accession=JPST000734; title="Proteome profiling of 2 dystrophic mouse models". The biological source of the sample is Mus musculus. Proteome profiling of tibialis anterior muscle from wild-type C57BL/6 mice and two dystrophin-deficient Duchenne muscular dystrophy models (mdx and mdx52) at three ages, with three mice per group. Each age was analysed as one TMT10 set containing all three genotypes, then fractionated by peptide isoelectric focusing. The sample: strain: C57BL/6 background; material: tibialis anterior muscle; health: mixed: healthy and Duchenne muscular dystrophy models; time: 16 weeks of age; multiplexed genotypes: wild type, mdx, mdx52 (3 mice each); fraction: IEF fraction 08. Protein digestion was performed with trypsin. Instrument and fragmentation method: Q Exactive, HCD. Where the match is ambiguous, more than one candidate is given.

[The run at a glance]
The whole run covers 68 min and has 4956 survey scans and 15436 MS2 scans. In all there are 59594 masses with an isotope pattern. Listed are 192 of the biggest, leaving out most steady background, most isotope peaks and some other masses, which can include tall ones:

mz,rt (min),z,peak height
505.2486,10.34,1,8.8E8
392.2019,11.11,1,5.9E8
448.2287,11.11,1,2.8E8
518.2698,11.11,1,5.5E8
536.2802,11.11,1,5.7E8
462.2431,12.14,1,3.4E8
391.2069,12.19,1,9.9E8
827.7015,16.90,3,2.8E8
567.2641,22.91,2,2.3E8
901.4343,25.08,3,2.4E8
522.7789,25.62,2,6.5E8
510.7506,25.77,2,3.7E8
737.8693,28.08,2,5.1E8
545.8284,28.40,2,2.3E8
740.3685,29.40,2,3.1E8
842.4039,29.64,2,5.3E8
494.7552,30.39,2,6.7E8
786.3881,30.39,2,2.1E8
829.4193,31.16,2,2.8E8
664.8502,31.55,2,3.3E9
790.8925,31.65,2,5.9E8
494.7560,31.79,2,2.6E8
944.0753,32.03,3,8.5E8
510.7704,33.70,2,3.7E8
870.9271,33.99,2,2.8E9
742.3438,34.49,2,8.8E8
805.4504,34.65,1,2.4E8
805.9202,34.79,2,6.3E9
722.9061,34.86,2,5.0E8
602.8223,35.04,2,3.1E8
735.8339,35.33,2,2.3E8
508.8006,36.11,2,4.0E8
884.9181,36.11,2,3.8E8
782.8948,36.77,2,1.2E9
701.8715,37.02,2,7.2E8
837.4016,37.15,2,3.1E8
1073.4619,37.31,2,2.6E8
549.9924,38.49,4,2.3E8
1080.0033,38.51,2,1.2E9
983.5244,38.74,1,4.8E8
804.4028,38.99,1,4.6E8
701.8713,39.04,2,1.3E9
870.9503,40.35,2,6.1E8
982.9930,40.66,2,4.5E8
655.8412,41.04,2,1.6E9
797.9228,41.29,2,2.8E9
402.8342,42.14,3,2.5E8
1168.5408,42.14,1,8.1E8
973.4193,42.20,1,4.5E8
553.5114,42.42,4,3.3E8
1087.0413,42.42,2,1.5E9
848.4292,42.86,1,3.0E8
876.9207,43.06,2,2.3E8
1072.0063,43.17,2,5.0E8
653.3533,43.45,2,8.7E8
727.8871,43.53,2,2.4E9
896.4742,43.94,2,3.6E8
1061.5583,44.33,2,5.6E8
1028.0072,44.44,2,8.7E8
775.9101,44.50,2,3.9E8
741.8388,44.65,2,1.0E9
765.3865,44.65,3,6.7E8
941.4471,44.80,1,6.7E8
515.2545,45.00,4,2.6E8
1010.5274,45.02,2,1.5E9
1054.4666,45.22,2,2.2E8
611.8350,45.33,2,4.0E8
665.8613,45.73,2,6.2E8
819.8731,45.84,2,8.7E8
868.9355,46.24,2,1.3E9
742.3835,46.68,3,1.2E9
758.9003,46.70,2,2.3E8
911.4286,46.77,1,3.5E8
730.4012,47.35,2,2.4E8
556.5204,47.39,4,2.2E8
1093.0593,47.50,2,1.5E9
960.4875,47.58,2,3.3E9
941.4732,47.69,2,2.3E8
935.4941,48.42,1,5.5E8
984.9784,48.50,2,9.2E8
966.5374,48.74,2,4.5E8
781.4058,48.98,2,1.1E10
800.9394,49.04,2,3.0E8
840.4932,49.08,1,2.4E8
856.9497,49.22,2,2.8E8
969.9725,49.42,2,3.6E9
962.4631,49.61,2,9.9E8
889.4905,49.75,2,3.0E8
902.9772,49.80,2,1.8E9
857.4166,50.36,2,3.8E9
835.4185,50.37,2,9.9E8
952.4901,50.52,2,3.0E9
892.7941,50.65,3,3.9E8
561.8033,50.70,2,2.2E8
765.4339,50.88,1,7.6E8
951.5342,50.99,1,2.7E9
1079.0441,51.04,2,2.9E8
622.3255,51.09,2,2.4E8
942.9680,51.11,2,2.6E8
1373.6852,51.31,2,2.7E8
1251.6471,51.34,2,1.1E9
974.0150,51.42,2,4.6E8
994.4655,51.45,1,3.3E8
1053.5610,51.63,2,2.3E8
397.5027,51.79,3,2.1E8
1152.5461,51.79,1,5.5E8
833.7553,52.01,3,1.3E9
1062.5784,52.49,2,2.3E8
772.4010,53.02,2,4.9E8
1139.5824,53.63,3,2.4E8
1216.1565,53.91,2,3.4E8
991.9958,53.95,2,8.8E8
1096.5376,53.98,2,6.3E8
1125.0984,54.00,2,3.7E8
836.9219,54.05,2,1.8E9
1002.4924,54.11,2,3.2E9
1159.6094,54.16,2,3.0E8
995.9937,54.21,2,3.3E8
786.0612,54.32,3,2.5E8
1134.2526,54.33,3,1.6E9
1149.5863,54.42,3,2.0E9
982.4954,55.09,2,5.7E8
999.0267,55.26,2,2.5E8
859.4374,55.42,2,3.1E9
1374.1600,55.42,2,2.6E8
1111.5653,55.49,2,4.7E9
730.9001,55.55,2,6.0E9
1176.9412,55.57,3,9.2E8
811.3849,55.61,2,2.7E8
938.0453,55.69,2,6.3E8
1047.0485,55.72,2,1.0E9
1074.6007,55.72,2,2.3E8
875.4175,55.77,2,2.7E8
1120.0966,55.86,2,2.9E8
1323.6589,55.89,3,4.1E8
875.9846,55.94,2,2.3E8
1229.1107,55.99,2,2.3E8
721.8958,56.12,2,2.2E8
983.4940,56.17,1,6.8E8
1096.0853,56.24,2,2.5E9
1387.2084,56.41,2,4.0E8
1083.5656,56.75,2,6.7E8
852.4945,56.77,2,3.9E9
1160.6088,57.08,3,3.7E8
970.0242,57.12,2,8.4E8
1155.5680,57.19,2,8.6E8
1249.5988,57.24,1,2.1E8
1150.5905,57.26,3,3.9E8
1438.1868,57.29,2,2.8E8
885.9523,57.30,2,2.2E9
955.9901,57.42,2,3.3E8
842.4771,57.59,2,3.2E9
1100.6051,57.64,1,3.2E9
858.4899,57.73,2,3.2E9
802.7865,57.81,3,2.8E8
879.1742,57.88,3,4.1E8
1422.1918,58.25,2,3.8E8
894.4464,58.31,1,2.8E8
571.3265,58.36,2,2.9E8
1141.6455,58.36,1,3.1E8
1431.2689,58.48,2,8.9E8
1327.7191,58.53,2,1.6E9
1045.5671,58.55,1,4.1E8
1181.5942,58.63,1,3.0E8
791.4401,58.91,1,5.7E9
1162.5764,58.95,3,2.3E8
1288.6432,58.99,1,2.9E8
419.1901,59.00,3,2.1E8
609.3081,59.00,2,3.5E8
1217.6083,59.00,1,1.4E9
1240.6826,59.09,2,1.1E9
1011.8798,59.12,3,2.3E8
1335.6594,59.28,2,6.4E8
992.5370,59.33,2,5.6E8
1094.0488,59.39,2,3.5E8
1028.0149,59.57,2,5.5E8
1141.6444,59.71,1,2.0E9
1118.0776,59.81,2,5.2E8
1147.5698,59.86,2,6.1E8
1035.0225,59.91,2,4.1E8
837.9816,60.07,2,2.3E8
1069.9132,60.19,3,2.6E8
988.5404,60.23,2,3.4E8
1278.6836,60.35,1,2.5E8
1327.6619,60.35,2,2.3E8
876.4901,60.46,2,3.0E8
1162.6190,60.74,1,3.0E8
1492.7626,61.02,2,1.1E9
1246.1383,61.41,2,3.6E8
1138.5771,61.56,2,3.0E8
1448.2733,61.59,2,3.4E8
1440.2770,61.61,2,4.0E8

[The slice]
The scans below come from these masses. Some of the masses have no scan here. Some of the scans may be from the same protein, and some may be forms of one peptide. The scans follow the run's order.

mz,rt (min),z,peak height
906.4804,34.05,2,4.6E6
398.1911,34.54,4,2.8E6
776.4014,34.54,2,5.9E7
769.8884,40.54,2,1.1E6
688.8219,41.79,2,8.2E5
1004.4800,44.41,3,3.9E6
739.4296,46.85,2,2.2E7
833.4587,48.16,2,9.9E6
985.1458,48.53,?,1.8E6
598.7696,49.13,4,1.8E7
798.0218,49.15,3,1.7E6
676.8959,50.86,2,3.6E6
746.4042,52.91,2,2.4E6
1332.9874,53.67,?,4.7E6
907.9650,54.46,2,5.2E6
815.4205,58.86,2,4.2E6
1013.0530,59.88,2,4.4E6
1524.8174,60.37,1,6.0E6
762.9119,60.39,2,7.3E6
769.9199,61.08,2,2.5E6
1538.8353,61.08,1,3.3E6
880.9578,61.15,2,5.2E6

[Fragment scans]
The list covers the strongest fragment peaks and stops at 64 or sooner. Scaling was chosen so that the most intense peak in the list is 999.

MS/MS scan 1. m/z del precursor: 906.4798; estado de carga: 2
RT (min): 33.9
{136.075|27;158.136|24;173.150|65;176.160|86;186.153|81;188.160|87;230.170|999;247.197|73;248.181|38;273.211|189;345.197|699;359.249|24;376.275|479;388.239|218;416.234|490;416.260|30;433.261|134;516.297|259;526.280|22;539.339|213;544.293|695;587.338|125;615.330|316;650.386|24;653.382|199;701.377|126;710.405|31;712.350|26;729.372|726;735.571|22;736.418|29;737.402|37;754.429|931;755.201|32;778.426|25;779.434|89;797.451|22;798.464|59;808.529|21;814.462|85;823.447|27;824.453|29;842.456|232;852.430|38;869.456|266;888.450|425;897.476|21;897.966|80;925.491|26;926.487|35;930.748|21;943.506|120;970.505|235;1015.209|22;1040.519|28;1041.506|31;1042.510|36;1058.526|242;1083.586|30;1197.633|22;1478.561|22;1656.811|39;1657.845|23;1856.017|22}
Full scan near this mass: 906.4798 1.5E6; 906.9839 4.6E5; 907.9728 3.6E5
Fragment annotation: [(136.075, "imm(Y)"), (230.170, "tag ion"), (345.197, "b1"), (359.249, "y1-NH3"), (376.275, "y1"), (388.239, "a2"), (416.234, "b2"), (516.297, "a3"), (526.280, "b3-H2O"), (539.339, "y2"), (544.293, "b3"), (587.338, "a4"), (615.330, "b4"), (653.382, "y3"), (701.377, "a5"), (712.350, "b5-NH3"), (729.372, "b5"), (736.418, "y4-H2O"), (737.402, "y4-NH3"), (754.429, "y4"), (814.462, "a6"), (824.453, "b6-H2O"), (842.456, "b6"), (852.430, "y5-NH3"), (869.456, "y5"), (897.476, "parent-H2O++"), (897.966, "parent-NH3++"), (925.491, "b7-H2O"), (943.506, "b7"), (970.505, "y6"), (1040.519, "b8-H2O"), (1041.506, "b8-NH3"), (1042.510, "b8-NH3 13C"), (1058.526, "b8"), (1083.586, "y7"), (1197.633, "y8")]
Likeliest peptide: (+229.16)-DAQANITN(+0.98)TNYK(+229.16)
Confidence in the match: almost certain

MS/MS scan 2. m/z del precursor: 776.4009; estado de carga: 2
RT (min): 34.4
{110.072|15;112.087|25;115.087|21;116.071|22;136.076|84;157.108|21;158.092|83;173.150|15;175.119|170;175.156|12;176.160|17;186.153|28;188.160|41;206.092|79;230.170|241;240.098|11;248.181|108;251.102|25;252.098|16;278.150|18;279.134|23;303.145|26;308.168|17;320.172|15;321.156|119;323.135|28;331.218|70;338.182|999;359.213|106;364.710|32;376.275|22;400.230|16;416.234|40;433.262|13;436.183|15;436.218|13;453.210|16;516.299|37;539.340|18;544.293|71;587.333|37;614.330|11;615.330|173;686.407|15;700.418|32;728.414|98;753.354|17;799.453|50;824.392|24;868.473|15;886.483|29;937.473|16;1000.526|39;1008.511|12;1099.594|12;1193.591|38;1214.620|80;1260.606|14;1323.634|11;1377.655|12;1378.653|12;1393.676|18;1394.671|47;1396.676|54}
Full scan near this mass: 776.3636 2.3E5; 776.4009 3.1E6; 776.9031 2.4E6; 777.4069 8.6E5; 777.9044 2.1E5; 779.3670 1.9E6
Fragment annotation: [(112.087, "imm(R-NH3)"), (136.076, "imm(Y)"), (157.108, "y1-H2O"), (158.092, "y1-NH3"), (175.119, "y1"), (230.170, "tag ion"), (320.172, "y2-H2O"), (321.156, "y2-NH3"), (331.218, "a1"), (338.182, "y2"), (359.213, "b1"), (416.234, "b2"), (436.183, "y3-NH3"), (453.210, "y3"), (516.299, "a3"), (544.293, "b3"), (587.333, "a4"), (615.330, "b4"), (700.418, "a5"), (728.414, "b5"), (753.354, "y6"), (799.453, "b6"), (824.392, "y7"), (868.473, "b7-H2O"), (886.483, "b7"), (937.473, "y8"), (1000.526, "b8"), (1008.511, "y9"), (1099.594, "b9"), (1193.591, "y11"), (1214.620, "b10")]
Likeliest peptide: (+229.16)-EGQALASNVDYR
Confidence in the match: almost certain

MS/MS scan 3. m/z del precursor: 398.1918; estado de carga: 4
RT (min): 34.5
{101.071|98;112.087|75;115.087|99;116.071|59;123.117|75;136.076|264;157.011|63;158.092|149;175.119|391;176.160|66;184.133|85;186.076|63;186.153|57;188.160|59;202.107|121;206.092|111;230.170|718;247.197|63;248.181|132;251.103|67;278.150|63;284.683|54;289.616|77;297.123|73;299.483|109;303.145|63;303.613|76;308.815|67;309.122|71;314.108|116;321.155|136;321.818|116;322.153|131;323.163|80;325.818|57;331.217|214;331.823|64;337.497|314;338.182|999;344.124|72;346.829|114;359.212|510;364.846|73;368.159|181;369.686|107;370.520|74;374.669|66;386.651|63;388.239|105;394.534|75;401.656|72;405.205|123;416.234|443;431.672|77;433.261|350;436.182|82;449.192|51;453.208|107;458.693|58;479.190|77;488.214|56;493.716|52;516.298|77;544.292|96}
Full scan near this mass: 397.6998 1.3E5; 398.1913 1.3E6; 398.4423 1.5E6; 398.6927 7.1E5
Against scan 2, this peptide measures about 37.95 Da heavier. Shared peaks include scan 2's b1, b2, b3, y1 and y2.
Fragment annotation: [(101.071, "imm(Q)"), (112.087, "imm(R-NH3)"), (136.076, "imm(Y)"), (158.092, "y1-NH3"), (175.119, "y1"), (230.170, "tag ion"), (321.155, "y2-NH3"), (331.217, "a1"), (338.182, "y2"), (344.124, "y5-NH3++"), (359.212, "b1"), (388.239, "a2"), (416.234, "b2"), (431.672, "y7++"), (488.214, "y8++"), (516.298, "a3"), (544.292, "b3")]
Likeliest peptide: (+229.16)-EGQALASNVDYR, carrying a calcium ion in place of two protons (+37.947 Da) at an undetermined site
Confidence in the match: highly likely

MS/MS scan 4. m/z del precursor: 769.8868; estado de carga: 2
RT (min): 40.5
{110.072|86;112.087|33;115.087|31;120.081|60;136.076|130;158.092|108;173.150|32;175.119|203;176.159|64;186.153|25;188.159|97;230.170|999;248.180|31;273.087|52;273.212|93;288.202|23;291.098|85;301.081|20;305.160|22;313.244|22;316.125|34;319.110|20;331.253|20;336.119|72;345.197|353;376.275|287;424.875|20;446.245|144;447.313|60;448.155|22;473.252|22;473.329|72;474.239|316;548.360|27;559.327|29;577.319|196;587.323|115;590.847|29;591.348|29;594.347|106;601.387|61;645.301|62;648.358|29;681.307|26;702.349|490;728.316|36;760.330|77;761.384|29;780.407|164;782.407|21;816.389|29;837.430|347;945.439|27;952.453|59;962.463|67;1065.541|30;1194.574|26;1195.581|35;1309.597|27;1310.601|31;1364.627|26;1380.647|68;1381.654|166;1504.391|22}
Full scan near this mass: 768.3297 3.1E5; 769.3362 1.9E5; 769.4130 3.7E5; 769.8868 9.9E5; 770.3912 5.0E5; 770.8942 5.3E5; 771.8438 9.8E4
Fragment annotation: [(230.170, "tag ion"), (345.197, "b1"), (376.275, "y1"), (446.245, "a2"), (474.239, "b2"), (559.327, "a3"), (577.319, "y2-NH3"), (587.323, "b3"), (594.347, "y2"), (702.349, "b4"), (780.407, "y4"), (816.389, "b6"), (837.430, "y5"), (945.439, "b7"), (952.453, "y6"), (1065.541, "y7"), (1194.574, "y8"), (1195.581, "y8 13C")]
Likeliest peptide: (+229.16)-DELDGGEW(+31.99)K(+229.16)
Confidence in the match: highly likely

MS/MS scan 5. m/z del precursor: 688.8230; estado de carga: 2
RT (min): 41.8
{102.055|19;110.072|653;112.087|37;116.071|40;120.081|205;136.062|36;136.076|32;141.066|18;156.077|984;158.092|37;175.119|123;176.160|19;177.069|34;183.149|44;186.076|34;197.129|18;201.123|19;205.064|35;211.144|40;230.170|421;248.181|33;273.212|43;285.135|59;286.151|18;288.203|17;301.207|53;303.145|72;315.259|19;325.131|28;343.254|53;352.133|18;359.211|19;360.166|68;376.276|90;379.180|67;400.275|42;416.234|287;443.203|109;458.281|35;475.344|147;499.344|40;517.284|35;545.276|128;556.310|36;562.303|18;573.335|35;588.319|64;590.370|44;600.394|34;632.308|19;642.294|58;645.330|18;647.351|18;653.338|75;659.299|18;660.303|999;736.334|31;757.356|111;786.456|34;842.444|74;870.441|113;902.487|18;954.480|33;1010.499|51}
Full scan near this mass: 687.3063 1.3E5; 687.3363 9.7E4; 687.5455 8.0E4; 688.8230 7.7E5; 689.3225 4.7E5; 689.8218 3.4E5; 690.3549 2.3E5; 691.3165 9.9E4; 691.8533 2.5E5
Fragment annotation: [(102.055, "imm(E)"), (110.072, "imm(H)"), (120.081, "imm(F)"), (156.077, "y1"), (177.069, "internal M(+15.99)G-CO"), (183.149, "internal PI-CO"), (205.064, "internal M(+15.99)G"), (211.144, "internal PI"), (230.170, "tag ion"), (273.212, "a1"), (285.135, "y2-H2O"), (301.207, "b1"), (303.145, "y2"), (352.133, "internal M(+15.99)GF"), (360.166, "y3"), (416.234, "b2"), (443.203, "y4-CH4SO"), (517.284, "a3"), (545.276, "b3"), (632.308, "a4"), (642.294, "b4-H2O"), (653.338, "y6-CH4SO"), (660.303, "b4"), (757.356, "b5"), (842.444, "a6"), (870.441, "b6"), (1010.499, "b8-CH4SO")]
Likeliest peptide: (+229.16)-ADEDPIM(+15.99)GFH
Confidence in the match: almost certain

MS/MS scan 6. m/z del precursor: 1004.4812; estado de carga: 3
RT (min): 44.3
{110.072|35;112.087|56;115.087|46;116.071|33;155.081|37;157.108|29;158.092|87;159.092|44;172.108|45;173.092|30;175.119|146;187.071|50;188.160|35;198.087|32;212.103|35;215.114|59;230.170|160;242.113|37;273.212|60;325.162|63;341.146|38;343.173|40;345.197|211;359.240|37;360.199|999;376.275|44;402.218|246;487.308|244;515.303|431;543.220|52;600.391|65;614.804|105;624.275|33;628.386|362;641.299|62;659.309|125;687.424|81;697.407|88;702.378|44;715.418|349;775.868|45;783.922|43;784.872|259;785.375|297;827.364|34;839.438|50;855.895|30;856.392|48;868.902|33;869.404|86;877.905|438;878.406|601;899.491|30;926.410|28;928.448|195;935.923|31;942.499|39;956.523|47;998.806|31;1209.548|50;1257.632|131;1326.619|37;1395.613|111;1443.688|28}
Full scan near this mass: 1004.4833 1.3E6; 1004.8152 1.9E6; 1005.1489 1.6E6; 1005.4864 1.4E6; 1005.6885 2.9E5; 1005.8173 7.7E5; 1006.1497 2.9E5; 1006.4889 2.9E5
Fragment annotation: [(112.087, "imm(R-NH3)"), (155.081, "internal PG"), (157.108, "y1-H2O"), (158.092, "y1-NH3"), (159.092, "imm(W)"), (173.092, "internal AT"), (175.119, "y1"), (187.071, "internal GE"), (212.103, "internal PGG"), (215.114, "y2-NH3"), (230.170, "tag ion"), (242.113, "internal SPG"), (341.146, "internal GEPG"), (343.173, "y4-NH3"), (345.197, "b1"), (360.199, "y4"), (402.218, "b2"), (487.308, "a3"), (515.303, "b3"), (543.220, "internal PGSWN(+0.98)"), (600.391, "a4"), (614.804, "y13++"), (628.386, "b4"), (641.299, "y7-H2O"), (659.309, "y7"), (687.424, "a5"), (697.407, "b5-H2O"), (715.418, "b5"), (775.868, "y17-H2O++"), (784.872, "y17++"), (785.375, "y17++ 13C"), (868.902, "y19-H2O++"), (877.905, "y19++"), (878.406, "y19++ 13C"), (926.410, "y20-H2O++"), (928.448, "y10"), (956.523, "b8"), (998.806, "parent-NH3+++"), (1257.632, "b10"), (1326.619, "b25++"), (1443.688, "b12")]
Likeliest peptide: (+229.16)-DGLLSPGSWN(+0.98)GEPGGEGSRPATPSDGAGR
Confidence in the match: highly likely

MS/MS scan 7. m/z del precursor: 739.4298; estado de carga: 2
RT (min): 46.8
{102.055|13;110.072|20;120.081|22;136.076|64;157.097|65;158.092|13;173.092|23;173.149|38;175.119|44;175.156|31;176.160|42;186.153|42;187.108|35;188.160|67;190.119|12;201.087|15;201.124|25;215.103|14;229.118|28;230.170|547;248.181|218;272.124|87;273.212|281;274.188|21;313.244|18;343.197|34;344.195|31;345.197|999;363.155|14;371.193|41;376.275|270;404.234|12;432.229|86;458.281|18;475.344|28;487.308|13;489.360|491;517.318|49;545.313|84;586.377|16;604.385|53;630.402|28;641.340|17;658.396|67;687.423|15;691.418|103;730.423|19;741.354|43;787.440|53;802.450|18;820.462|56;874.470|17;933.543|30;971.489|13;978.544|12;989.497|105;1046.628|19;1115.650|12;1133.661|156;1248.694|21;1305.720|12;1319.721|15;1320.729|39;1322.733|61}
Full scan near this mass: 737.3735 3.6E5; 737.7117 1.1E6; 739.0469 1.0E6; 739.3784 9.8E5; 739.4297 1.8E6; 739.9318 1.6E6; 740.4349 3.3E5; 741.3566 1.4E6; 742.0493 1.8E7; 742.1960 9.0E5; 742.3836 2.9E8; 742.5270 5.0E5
Fragment annotation: [(102.055, "imm(E)"), (201.124, "internal SL"), (229.118, "internal DL"), (230.170, "tag ion"), (345.197, "b1"), (376.275, "y1"), (404.234, "a2"), (432.229, "b2"), (489.360, "y2"), (517.318, "a3"), (545.313, "b3"), (586.377, "y3-H2O"), (604.385, "y3"), (630.402, "a4"), (658.396, "b4"), (691.418, "y4"), (730.423, "parent-H2O++"), (787.440, "b5"), (802.450, "y5-H2O"), (820.462, "y5"), (874.470, "b6"), (933.543, "y6"), (971.489, "b7-H2O"), (989.497, "b7"), (1046.628, "y7"), (1115.650, "y8-H2O"), (1133.661, "y8")]
Likeliest peptide: (+229.16)-N(+0.98)SLIESDLK(+229.16)
Confidence in the match: almost certain

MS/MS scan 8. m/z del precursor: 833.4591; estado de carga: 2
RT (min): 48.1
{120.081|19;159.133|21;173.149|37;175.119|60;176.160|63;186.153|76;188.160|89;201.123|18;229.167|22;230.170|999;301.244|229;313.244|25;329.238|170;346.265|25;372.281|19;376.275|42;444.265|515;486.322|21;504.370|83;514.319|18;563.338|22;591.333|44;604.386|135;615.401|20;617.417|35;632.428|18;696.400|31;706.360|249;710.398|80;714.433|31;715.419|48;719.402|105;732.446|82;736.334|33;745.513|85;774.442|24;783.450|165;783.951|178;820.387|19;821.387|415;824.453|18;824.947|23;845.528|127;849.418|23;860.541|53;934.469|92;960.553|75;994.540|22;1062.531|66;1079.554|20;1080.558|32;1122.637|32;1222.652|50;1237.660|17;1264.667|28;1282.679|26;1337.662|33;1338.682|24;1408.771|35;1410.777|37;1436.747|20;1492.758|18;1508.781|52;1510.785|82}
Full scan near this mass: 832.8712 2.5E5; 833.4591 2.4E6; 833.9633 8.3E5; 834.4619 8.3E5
Fragment annotation: [(120.081, "imm(F)"), (230.170, "tag ion"), (301.244, "a1"), (329.238, "b1"), (376.275, "y1"), (444.265, "b2"), (563.338, "a3"), (591.333, "b3"), (604.386, "y2"), (706.360, "b4"), (714.433, "y3-H2O"), (715.419, "y3-NH3"), (732.446, "y3"), (821.387, "b5"), (824.453, "parent-H2O++"), (824.947, "parent-NH3++"), (845.528, "y4"), (934.469, "b6"), (960.553, "y5"), (1062.531, "b7"), (1222.652, "y7")]
Likeliest peptide: (+229.16)-VDFDDIQK(+100.02)K(+229.16)
Confidence in the match: highly likely

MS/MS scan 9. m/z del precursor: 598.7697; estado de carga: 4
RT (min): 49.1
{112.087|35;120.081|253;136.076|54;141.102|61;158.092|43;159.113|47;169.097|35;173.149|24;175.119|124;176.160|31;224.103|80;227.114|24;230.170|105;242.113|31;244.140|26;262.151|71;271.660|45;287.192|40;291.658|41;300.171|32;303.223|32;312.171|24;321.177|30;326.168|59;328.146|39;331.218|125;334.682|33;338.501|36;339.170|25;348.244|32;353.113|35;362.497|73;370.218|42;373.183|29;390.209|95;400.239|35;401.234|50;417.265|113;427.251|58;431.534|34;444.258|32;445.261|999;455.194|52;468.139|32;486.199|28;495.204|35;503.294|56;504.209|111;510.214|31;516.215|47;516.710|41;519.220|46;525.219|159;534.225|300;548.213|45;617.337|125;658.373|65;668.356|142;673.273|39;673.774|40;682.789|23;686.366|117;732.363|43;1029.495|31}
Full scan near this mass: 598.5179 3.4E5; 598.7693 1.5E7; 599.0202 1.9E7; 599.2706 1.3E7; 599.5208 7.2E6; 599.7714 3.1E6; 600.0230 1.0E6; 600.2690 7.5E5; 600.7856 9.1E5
Fragment annotation: [(112.087, "imm(R-NH3)"), (120.081, "imm(F)"), (136.076, "imm(Y)"), (141.102, "internal PA-CO"), (158.092, "y1-NH3"), (169.097, "internal PA"), (175.119, "y1"), (224.103, "internal PGS-H2O"), (230.170, "tag ion"), (242.113, "internal PGS"), (244.140, "y2-H2O"), (262.151, "y2"), (303.223, "a1"), (331.218, "b1"), (373.183, "y3-NH3"), (390.209, "y3"), (417.265, "a2"), (427.251, "b2-H2O"), (445.261, "b2"), (503.294, "y4"), (516.215, "y18++++"), (617.337, "y5"), (658.373, "a5"), (668.356, "b5-H2O"), (673.273, "y11++"), (673.774, "y11++ 13C"), (686.366, "b5"), (732.363, "y6"), (1029.495, "y9")]
Likeliest peptide: (+229.16)-TNPGSVFDYDPAEDNIQSR plus a calcium ion in place of two protons (+37.947 Da), site not determined
Confidence in the match: highly likely

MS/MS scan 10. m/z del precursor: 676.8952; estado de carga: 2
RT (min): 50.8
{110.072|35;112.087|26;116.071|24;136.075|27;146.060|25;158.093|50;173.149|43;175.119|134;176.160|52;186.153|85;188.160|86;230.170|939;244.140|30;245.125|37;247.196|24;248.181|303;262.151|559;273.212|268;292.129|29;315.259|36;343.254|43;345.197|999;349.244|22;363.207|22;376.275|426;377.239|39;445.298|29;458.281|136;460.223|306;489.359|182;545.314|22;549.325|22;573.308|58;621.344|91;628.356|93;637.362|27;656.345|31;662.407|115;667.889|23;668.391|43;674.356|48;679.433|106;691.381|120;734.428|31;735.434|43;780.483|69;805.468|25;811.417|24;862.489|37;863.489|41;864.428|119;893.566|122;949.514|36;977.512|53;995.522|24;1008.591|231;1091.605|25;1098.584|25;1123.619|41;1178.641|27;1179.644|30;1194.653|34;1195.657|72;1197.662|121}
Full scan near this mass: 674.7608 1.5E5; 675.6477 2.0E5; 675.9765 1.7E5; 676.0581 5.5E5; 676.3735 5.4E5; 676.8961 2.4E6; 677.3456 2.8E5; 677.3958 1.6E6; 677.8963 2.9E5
Fragment annotation: [(230.170, "tag ion"), (292.129, "internal TW(+3.99)"), (345.197, "b1"), (376.275, "y1"), (460.223, "b2"), (489.359, "y2"), (545.314, "a3"), (573.308, "b3"), (656.345, "b4-H2O"), (662.407, "y3-NH3"), (667.889, "parent-H2O++"), (674.356, "b4"), (679.433, "y3"), (780.483, "y4"), (864.428, "b5"), (893.566, "y5"), (949.514, "a6"), (977.512, "b6"), (1008.591, "y6")]
Likeliest peptide: (+229.16)-DDLTW(+3.99)LK(+229.16)
Confidence in the match: highly likely

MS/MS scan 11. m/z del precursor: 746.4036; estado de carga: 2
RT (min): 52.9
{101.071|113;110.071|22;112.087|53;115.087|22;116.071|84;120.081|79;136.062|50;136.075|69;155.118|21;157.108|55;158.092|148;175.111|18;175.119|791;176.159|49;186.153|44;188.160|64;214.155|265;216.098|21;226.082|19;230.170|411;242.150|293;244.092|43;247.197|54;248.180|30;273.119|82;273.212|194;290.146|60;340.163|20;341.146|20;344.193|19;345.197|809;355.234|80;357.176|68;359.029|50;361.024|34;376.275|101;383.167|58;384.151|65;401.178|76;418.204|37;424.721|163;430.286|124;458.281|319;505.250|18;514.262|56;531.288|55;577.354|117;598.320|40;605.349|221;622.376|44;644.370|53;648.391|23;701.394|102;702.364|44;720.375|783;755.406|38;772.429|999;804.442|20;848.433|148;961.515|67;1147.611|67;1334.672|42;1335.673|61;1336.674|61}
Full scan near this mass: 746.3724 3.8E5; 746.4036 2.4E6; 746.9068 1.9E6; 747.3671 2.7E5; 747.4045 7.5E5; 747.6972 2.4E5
Fragment annotation: [(101.071, "imm(Q)"), (112.087, "imm(R-NH3)"), (120.081, "imm(F)"), (157.108, "y1-H2O"), (158.092, "y1-NH3"), (175.119, "y1"), (214.155, "internal QI-CO"), (216.098, "internal DQ-CO"), (230.170, "tag ion"), (242.150, "internal QI"), (244.092, "internal DQ"), (273.119, "y2-NH3"), (290.146, "y2"), (345.197, "b1"), (355.234, "internal QII"), (357.176, "internal DQI"), (401.178, "y3-NH3"), (418.204, "y3"), (430.286, "a2"), (458.281, "b2"), (514.262, "y4-NH3"), (531.288, "y4"), (577.354, "a3"), (605.349, "b3"), (644.370, "y5"), (702.364, "b4-H2O"), (720.375, "b4"), (755.406, "y6-NH3"), (772.429, "y6"), (848.433, "b5"), (961.515, "b6"), (1147.611, "y9")]
Likeliest peptide: (+229.16)-DLFDQIIQDR
Confidence in the match: more likely than not

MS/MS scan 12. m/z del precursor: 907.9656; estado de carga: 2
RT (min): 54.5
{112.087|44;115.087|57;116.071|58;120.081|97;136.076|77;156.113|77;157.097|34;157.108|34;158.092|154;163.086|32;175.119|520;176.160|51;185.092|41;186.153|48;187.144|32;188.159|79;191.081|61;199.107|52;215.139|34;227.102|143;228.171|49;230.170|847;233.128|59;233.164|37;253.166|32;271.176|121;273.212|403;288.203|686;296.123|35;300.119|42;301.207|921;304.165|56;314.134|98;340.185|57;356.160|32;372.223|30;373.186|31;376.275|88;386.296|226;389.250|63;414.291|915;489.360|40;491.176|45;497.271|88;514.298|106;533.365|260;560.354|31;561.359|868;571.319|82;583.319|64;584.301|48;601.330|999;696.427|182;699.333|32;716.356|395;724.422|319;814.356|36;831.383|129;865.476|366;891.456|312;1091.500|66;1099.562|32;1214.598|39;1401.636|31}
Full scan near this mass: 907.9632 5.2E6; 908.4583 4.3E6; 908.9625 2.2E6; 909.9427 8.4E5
Fragment annotation: [(112.087, "imm(R-NH3)"), (120.081, "imm(F)"), (136.076, "imm(Y)"), (157.097, "internal SP-CO"), (157.108, "y1-H2O"), (158.092, "y1-NH3"), (175.119, "y1"), (185.092, "internal SP"), (199.107, "internal PE-CO"), (227.102, "internal PE"), (230.170, "tag ion"), (271.176, "y2-NH3"), (273.212, "a1"), (288.203, "y2"), (296.123, "internal SPE-H2O"), (300.119, "internal DSP"), (301.207, "b1"), (314.134, "internal SPE"), (340.185, "internal PEL"), (386.296, "a2"), (414.291, "b2"), (491.176, "internal PYN(+0.98)D"), (497.271, "y4-NH3"), (514.298, "y4"), (533.365, "a3"), (561.359, "b3"), (583.319, "y5-H2O"), (584.301, "y5-NH3"), (601.330, "y5"), (696.427, "a4"), (699.333, "y6-NH3"), (716.356, "y6"), (724.422, "b4"), (814.356, "y7-NH3"), (831.383, "y7"), (1091.500, "y9"), (1099.562, "b7"), (1214.598, "b8"), (1401.636, "y11")]
Likeliest peptide: (+229.16)-ALFYPYN(+0.98)DSPELR
Confidence in the match: almost certain

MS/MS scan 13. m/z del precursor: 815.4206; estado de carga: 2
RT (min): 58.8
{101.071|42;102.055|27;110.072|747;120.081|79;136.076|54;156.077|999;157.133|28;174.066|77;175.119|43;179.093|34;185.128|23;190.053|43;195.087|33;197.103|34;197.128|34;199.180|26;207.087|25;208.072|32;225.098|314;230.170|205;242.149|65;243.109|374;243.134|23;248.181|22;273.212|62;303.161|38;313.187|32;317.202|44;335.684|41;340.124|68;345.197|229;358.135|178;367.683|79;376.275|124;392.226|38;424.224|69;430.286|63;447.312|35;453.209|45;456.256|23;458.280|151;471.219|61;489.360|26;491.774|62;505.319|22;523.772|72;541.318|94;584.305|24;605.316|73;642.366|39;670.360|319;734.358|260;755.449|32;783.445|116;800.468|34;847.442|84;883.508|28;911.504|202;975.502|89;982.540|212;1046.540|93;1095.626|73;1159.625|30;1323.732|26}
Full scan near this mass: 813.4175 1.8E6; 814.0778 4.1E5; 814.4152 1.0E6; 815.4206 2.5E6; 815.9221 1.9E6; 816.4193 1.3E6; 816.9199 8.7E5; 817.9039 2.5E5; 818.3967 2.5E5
Fragment annotation: [(101.071, "imm(Q)"), (102.055, "imm(E)"), (110.072, "imm(H)"), (156.077, "y1"), (157.133, "internal AL-CO"), (185.128, "internal AL"), (225.098, "y2-H2O"), (230.170, "tag ion"), (242.149, "internal LQ"), (243.109, "y2"), (243.134, "internal EL"), (313.187, "internal LQA"), (317.202, "a1"), (340.124, "y3-H2O"), (345.197, "b1"), (358.135, "y3"), (430.286, "a2"), (453.209, "y4-H2O"), (458.280, "b2"), (471.219, "y4"), (541.318, "b3-CH4SO"), (584.305, "y5"), (605.316, "b3"), (670.360, "b4-CH4SO"), (734.358, "b4"), (783.445, "b5-CH4SO"), (847.442, "b5"), (911.504, "b6-CH4SO"), (975.502, "b6"), (982.540, "b7-CH4SO"), (1046.540, "b7"), (1095.626, "b8-CH4SO"), (1159.625, "b8"), (1323.732, "b10-CH4SO")]
Likeliest peptide: (+229.16)-DLM(+15.99)ELQALIDSH
Confidence in the match: almost certain

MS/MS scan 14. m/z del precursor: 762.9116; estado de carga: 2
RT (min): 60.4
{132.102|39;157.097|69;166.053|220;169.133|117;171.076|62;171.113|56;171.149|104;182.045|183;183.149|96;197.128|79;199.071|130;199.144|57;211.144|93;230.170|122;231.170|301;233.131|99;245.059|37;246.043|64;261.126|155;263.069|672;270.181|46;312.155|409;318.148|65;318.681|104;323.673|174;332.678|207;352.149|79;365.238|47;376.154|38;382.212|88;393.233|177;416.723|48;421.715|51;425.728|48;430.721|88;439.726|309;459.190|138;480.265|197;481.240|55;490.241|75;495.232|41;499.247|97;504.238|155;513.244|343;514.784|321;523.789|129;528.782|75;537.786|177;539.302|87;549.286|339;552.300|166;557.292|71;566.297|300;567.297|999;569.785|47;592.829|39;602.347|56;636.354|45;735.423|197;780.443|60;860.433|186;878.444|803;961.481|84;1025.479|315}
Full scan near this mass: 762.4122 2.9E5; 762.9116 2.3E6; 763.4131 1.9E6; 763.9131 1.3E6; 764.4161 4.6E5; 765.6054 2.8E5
Fragment annotation: [(132.102, "y1"), (230.170, "tag ion"), (231.170, "y2"), (270.181, "internal LGV"), (312.155, "internal PVD"), (318.148, "internal M(+15.99)LG"), (365.238, "a1"), (376.154, "internal DM(+15.99)L"), (393.233, "b1"), (459.190, "internal PVDM(+15.99)"), (480.265, "b2"), (539.302, "a3"), (549.286, "b3-H2O"), (567.297, "b3"), (860.433, "b6-H2O"), (878.444, "b6"), (961.481, "b7-CH4SO"), (1025.479, "b7")]
Likeliest peptide: (+229.16)-YSSPVDM(+15.99)LGVVL
Confidence in the match: almost certain

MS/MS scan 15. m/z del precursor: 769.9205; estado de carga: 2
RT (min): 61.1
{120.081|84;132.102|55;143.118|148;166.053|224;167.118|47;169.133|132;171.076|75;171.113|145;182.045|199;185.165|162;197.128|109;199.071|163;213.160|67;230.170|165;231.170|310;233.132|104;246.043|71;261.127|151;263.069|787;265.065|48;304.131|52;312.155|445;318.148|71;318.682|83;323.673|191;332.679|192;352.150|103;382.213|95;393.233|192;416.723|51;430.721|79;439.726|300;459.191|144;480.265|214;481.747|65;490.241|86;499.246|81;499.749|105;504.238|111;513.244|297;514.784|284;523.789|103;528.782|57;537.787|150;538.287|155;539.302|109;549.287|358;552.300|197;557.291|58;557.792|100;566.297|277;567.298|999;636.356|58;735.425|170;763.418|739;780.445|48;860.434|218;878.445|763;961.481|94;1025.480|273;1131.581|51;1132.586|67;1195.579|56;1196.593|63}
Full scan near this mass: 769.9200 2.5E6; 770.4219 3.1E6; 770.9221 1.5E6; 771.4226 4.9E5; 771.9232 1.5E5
Fragment annotation: [(132.102, "y1"), (213.160, "y2-H2O"), (230.170, "tag ion"), (231.170, "y2"), (312.155, "internal PVD"), (318.148, "internal M(+15.99)LG"), (393.233, "b1"), (459.191, "internal PVDM(+15.99)"), (480.265, "b2"), (539.302, "a3"), (549.287, "b3-H2O"), (567.298, "b3"), (735.425, "a5"), (763.418, "b5"), (860.434, "b6-H2O"), (878.445, "b6"), (961.481, "b7-CH4SO"), (1025.480, "b7"), (1131.581, "b9-CH4SO"), (1132.586, "b9-CH4SO 13C"), (1195.579, "b9"), (1196.593, "b9 13C")]
Likeliest peptide: (+229.16)-YSSPVDM(+15.99)LGIVL
Confidence in the match: almost certain

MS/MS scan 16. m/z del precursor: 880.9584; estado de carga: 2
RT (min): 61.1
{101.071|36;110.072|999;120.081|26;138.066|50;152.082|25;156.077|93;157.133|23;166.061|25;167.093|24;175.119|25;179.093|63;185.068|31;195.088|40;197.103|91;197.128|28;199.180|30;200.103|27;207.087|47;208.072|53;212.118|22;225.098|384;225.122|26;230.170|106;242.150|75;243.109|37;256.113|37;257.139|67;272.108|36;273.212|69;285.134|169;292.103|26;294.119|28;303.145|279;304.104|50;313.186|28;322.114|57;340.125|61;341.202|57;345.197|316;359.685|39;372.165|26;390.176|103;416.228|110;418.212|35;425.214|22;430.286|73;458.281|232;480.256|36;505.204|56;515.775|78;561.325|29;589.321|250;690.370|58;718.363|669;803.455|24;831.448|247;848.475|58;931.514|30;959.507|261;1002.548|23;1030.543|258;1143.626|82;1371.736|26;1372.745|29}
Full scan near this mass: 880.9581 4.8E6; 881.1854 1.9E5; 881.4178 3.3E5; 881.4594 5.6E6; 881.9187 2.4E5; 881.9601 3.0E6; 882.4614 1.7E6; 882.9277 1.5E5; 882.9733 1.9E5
Fragment annotation: [(101.071, "imm(Q)"), (110.072, "imm(H)"), (120.081, "imm(F)"), (197.103, "internal SH-CO"), (200.103, "internal QA"), (207.087, "internal SH-H2O"), (225.098, "internal SH"), (230.170, "tag ion"), (242.150, "internal LQ"), (285.134, "y2-H2O"), (303.145, "y2"), (313.186, "internal LQA"), (322.114, "internal DSH-H2O"), (340.125, "internal DSH"), (345.197, "b1"), (372.165, "y3-H2O"), (390.176, "y3"), (430.286, "a2"), (458.281, "b2"), (505.204, "y4"), (561.325, "a3"), (589.321, "b3"), (690.370, "a4"), (718.363, "b4"), (803.455, "a5"), (831.448, "b5"), (931.514, "a6"), (959.507, "b6"), (1002.548, "a7"), (1030.543, "b7"), (1143.626, "b8"), (1371.736, "b10"), (1372.745, "b10 13C")]
Likeliest peptide: (+229.16)-DLMELQALIDSHF
Confidence in the match: almost certain

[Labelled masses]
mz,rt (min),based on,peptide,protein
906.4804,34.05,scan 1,(+229.16)-DAQANITN(+0.98)TNYK(+229.16),Neb
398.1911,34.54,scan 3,(+229.16)-EGQALASNVDYR with a calcium ion in place of two protons (+37.947 Da); the site is not settled,Neb
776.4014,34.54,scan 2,(+229.16)-EGQALASNVDYR,Neb
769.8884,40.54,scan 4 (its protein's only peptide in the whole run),(+229.16)-DELDGGEW(+31.99)K(+229.16),Itga7 (rests on one peptide)
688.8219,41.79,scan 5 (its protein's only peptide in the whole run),(+229.16)-ADEDPIM(+15.99)GFH,Nutf2 (rests on one peptide)
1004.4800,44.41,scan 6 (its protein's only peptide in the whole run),(+229.16)-DGLLSPGSWN(+0.98)GEPGGEGSRPATPSDGAGR,Jph2 (rests on one peptide)
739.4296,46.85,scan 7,(+229.16)-N(+0.98)SLIESDLK(+229.16),Neb
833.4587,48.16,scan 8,(+229.16)-VDFDDIQK(+100.02)K(+229.16),Tnnt3
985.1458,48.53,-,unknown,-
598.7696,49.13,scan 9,"(+229.16)-TNPGSVFDYDPAEDNIQSR plus a calcium ion in place of two protons (+37.947 Da), site not determined",Neb
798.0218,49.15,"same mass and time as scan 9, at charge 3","(+229.16)-TNPGSVFDYDPAEDNIQSR plus a calcium ion in place of two protons (+37.947 Da), site not determined",Neb
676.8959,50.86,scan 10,(+229.16)-DDLTW(+3.99)LK(+229.16),Neb
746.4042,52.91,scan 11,(+229.16)-DLFDQIIQDR (uncertain),-
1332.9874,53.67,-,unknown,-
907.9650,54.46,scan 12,(+229.16)-ALFYPYN(+0.98)DSPELR,Neb
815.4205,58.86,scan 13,(+229.16)-DLM(+15.99)ELQALIDSH,Tnnt3
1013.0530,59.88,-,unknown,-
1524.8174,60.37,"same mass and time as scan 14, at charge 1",(+229.16)-YSSPVDM(+15.99)LGVVL,Neb
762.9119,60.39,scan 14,(+229.16)-YSSPVDM(+15.99)LGVVL,Neb
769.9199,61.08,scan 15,(+229.16)-YSSPVDM(+15.99)LGIVL,Neb
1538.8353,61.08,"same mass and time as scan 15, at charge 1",(+229.16)-YSSPVDM(+15.99)LGIVL,Neb
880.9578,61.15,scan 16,(+229.16)-DLMELQALIDSHF,Tnnt3

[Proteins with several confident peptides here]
- Scans 1, 2, 3, 7, 9, 10, 12, 14 and 15: 8 peptides of Nebulin (Neb, A0A571BF58). These scans cover residues 211-223, 2122-2133, 2595-2606, 3567-3578, 4553-4564, 5570-5576, 6367-6375 and 7355-7373 of its 7523 residues.
- Scans 8, 13 and 16: 3 peptides of Troponin T, fast skeletal muscle (Tnnt3, Q9QZ47). These scans cover residues 68-76 and 81-93 of its 272 residues.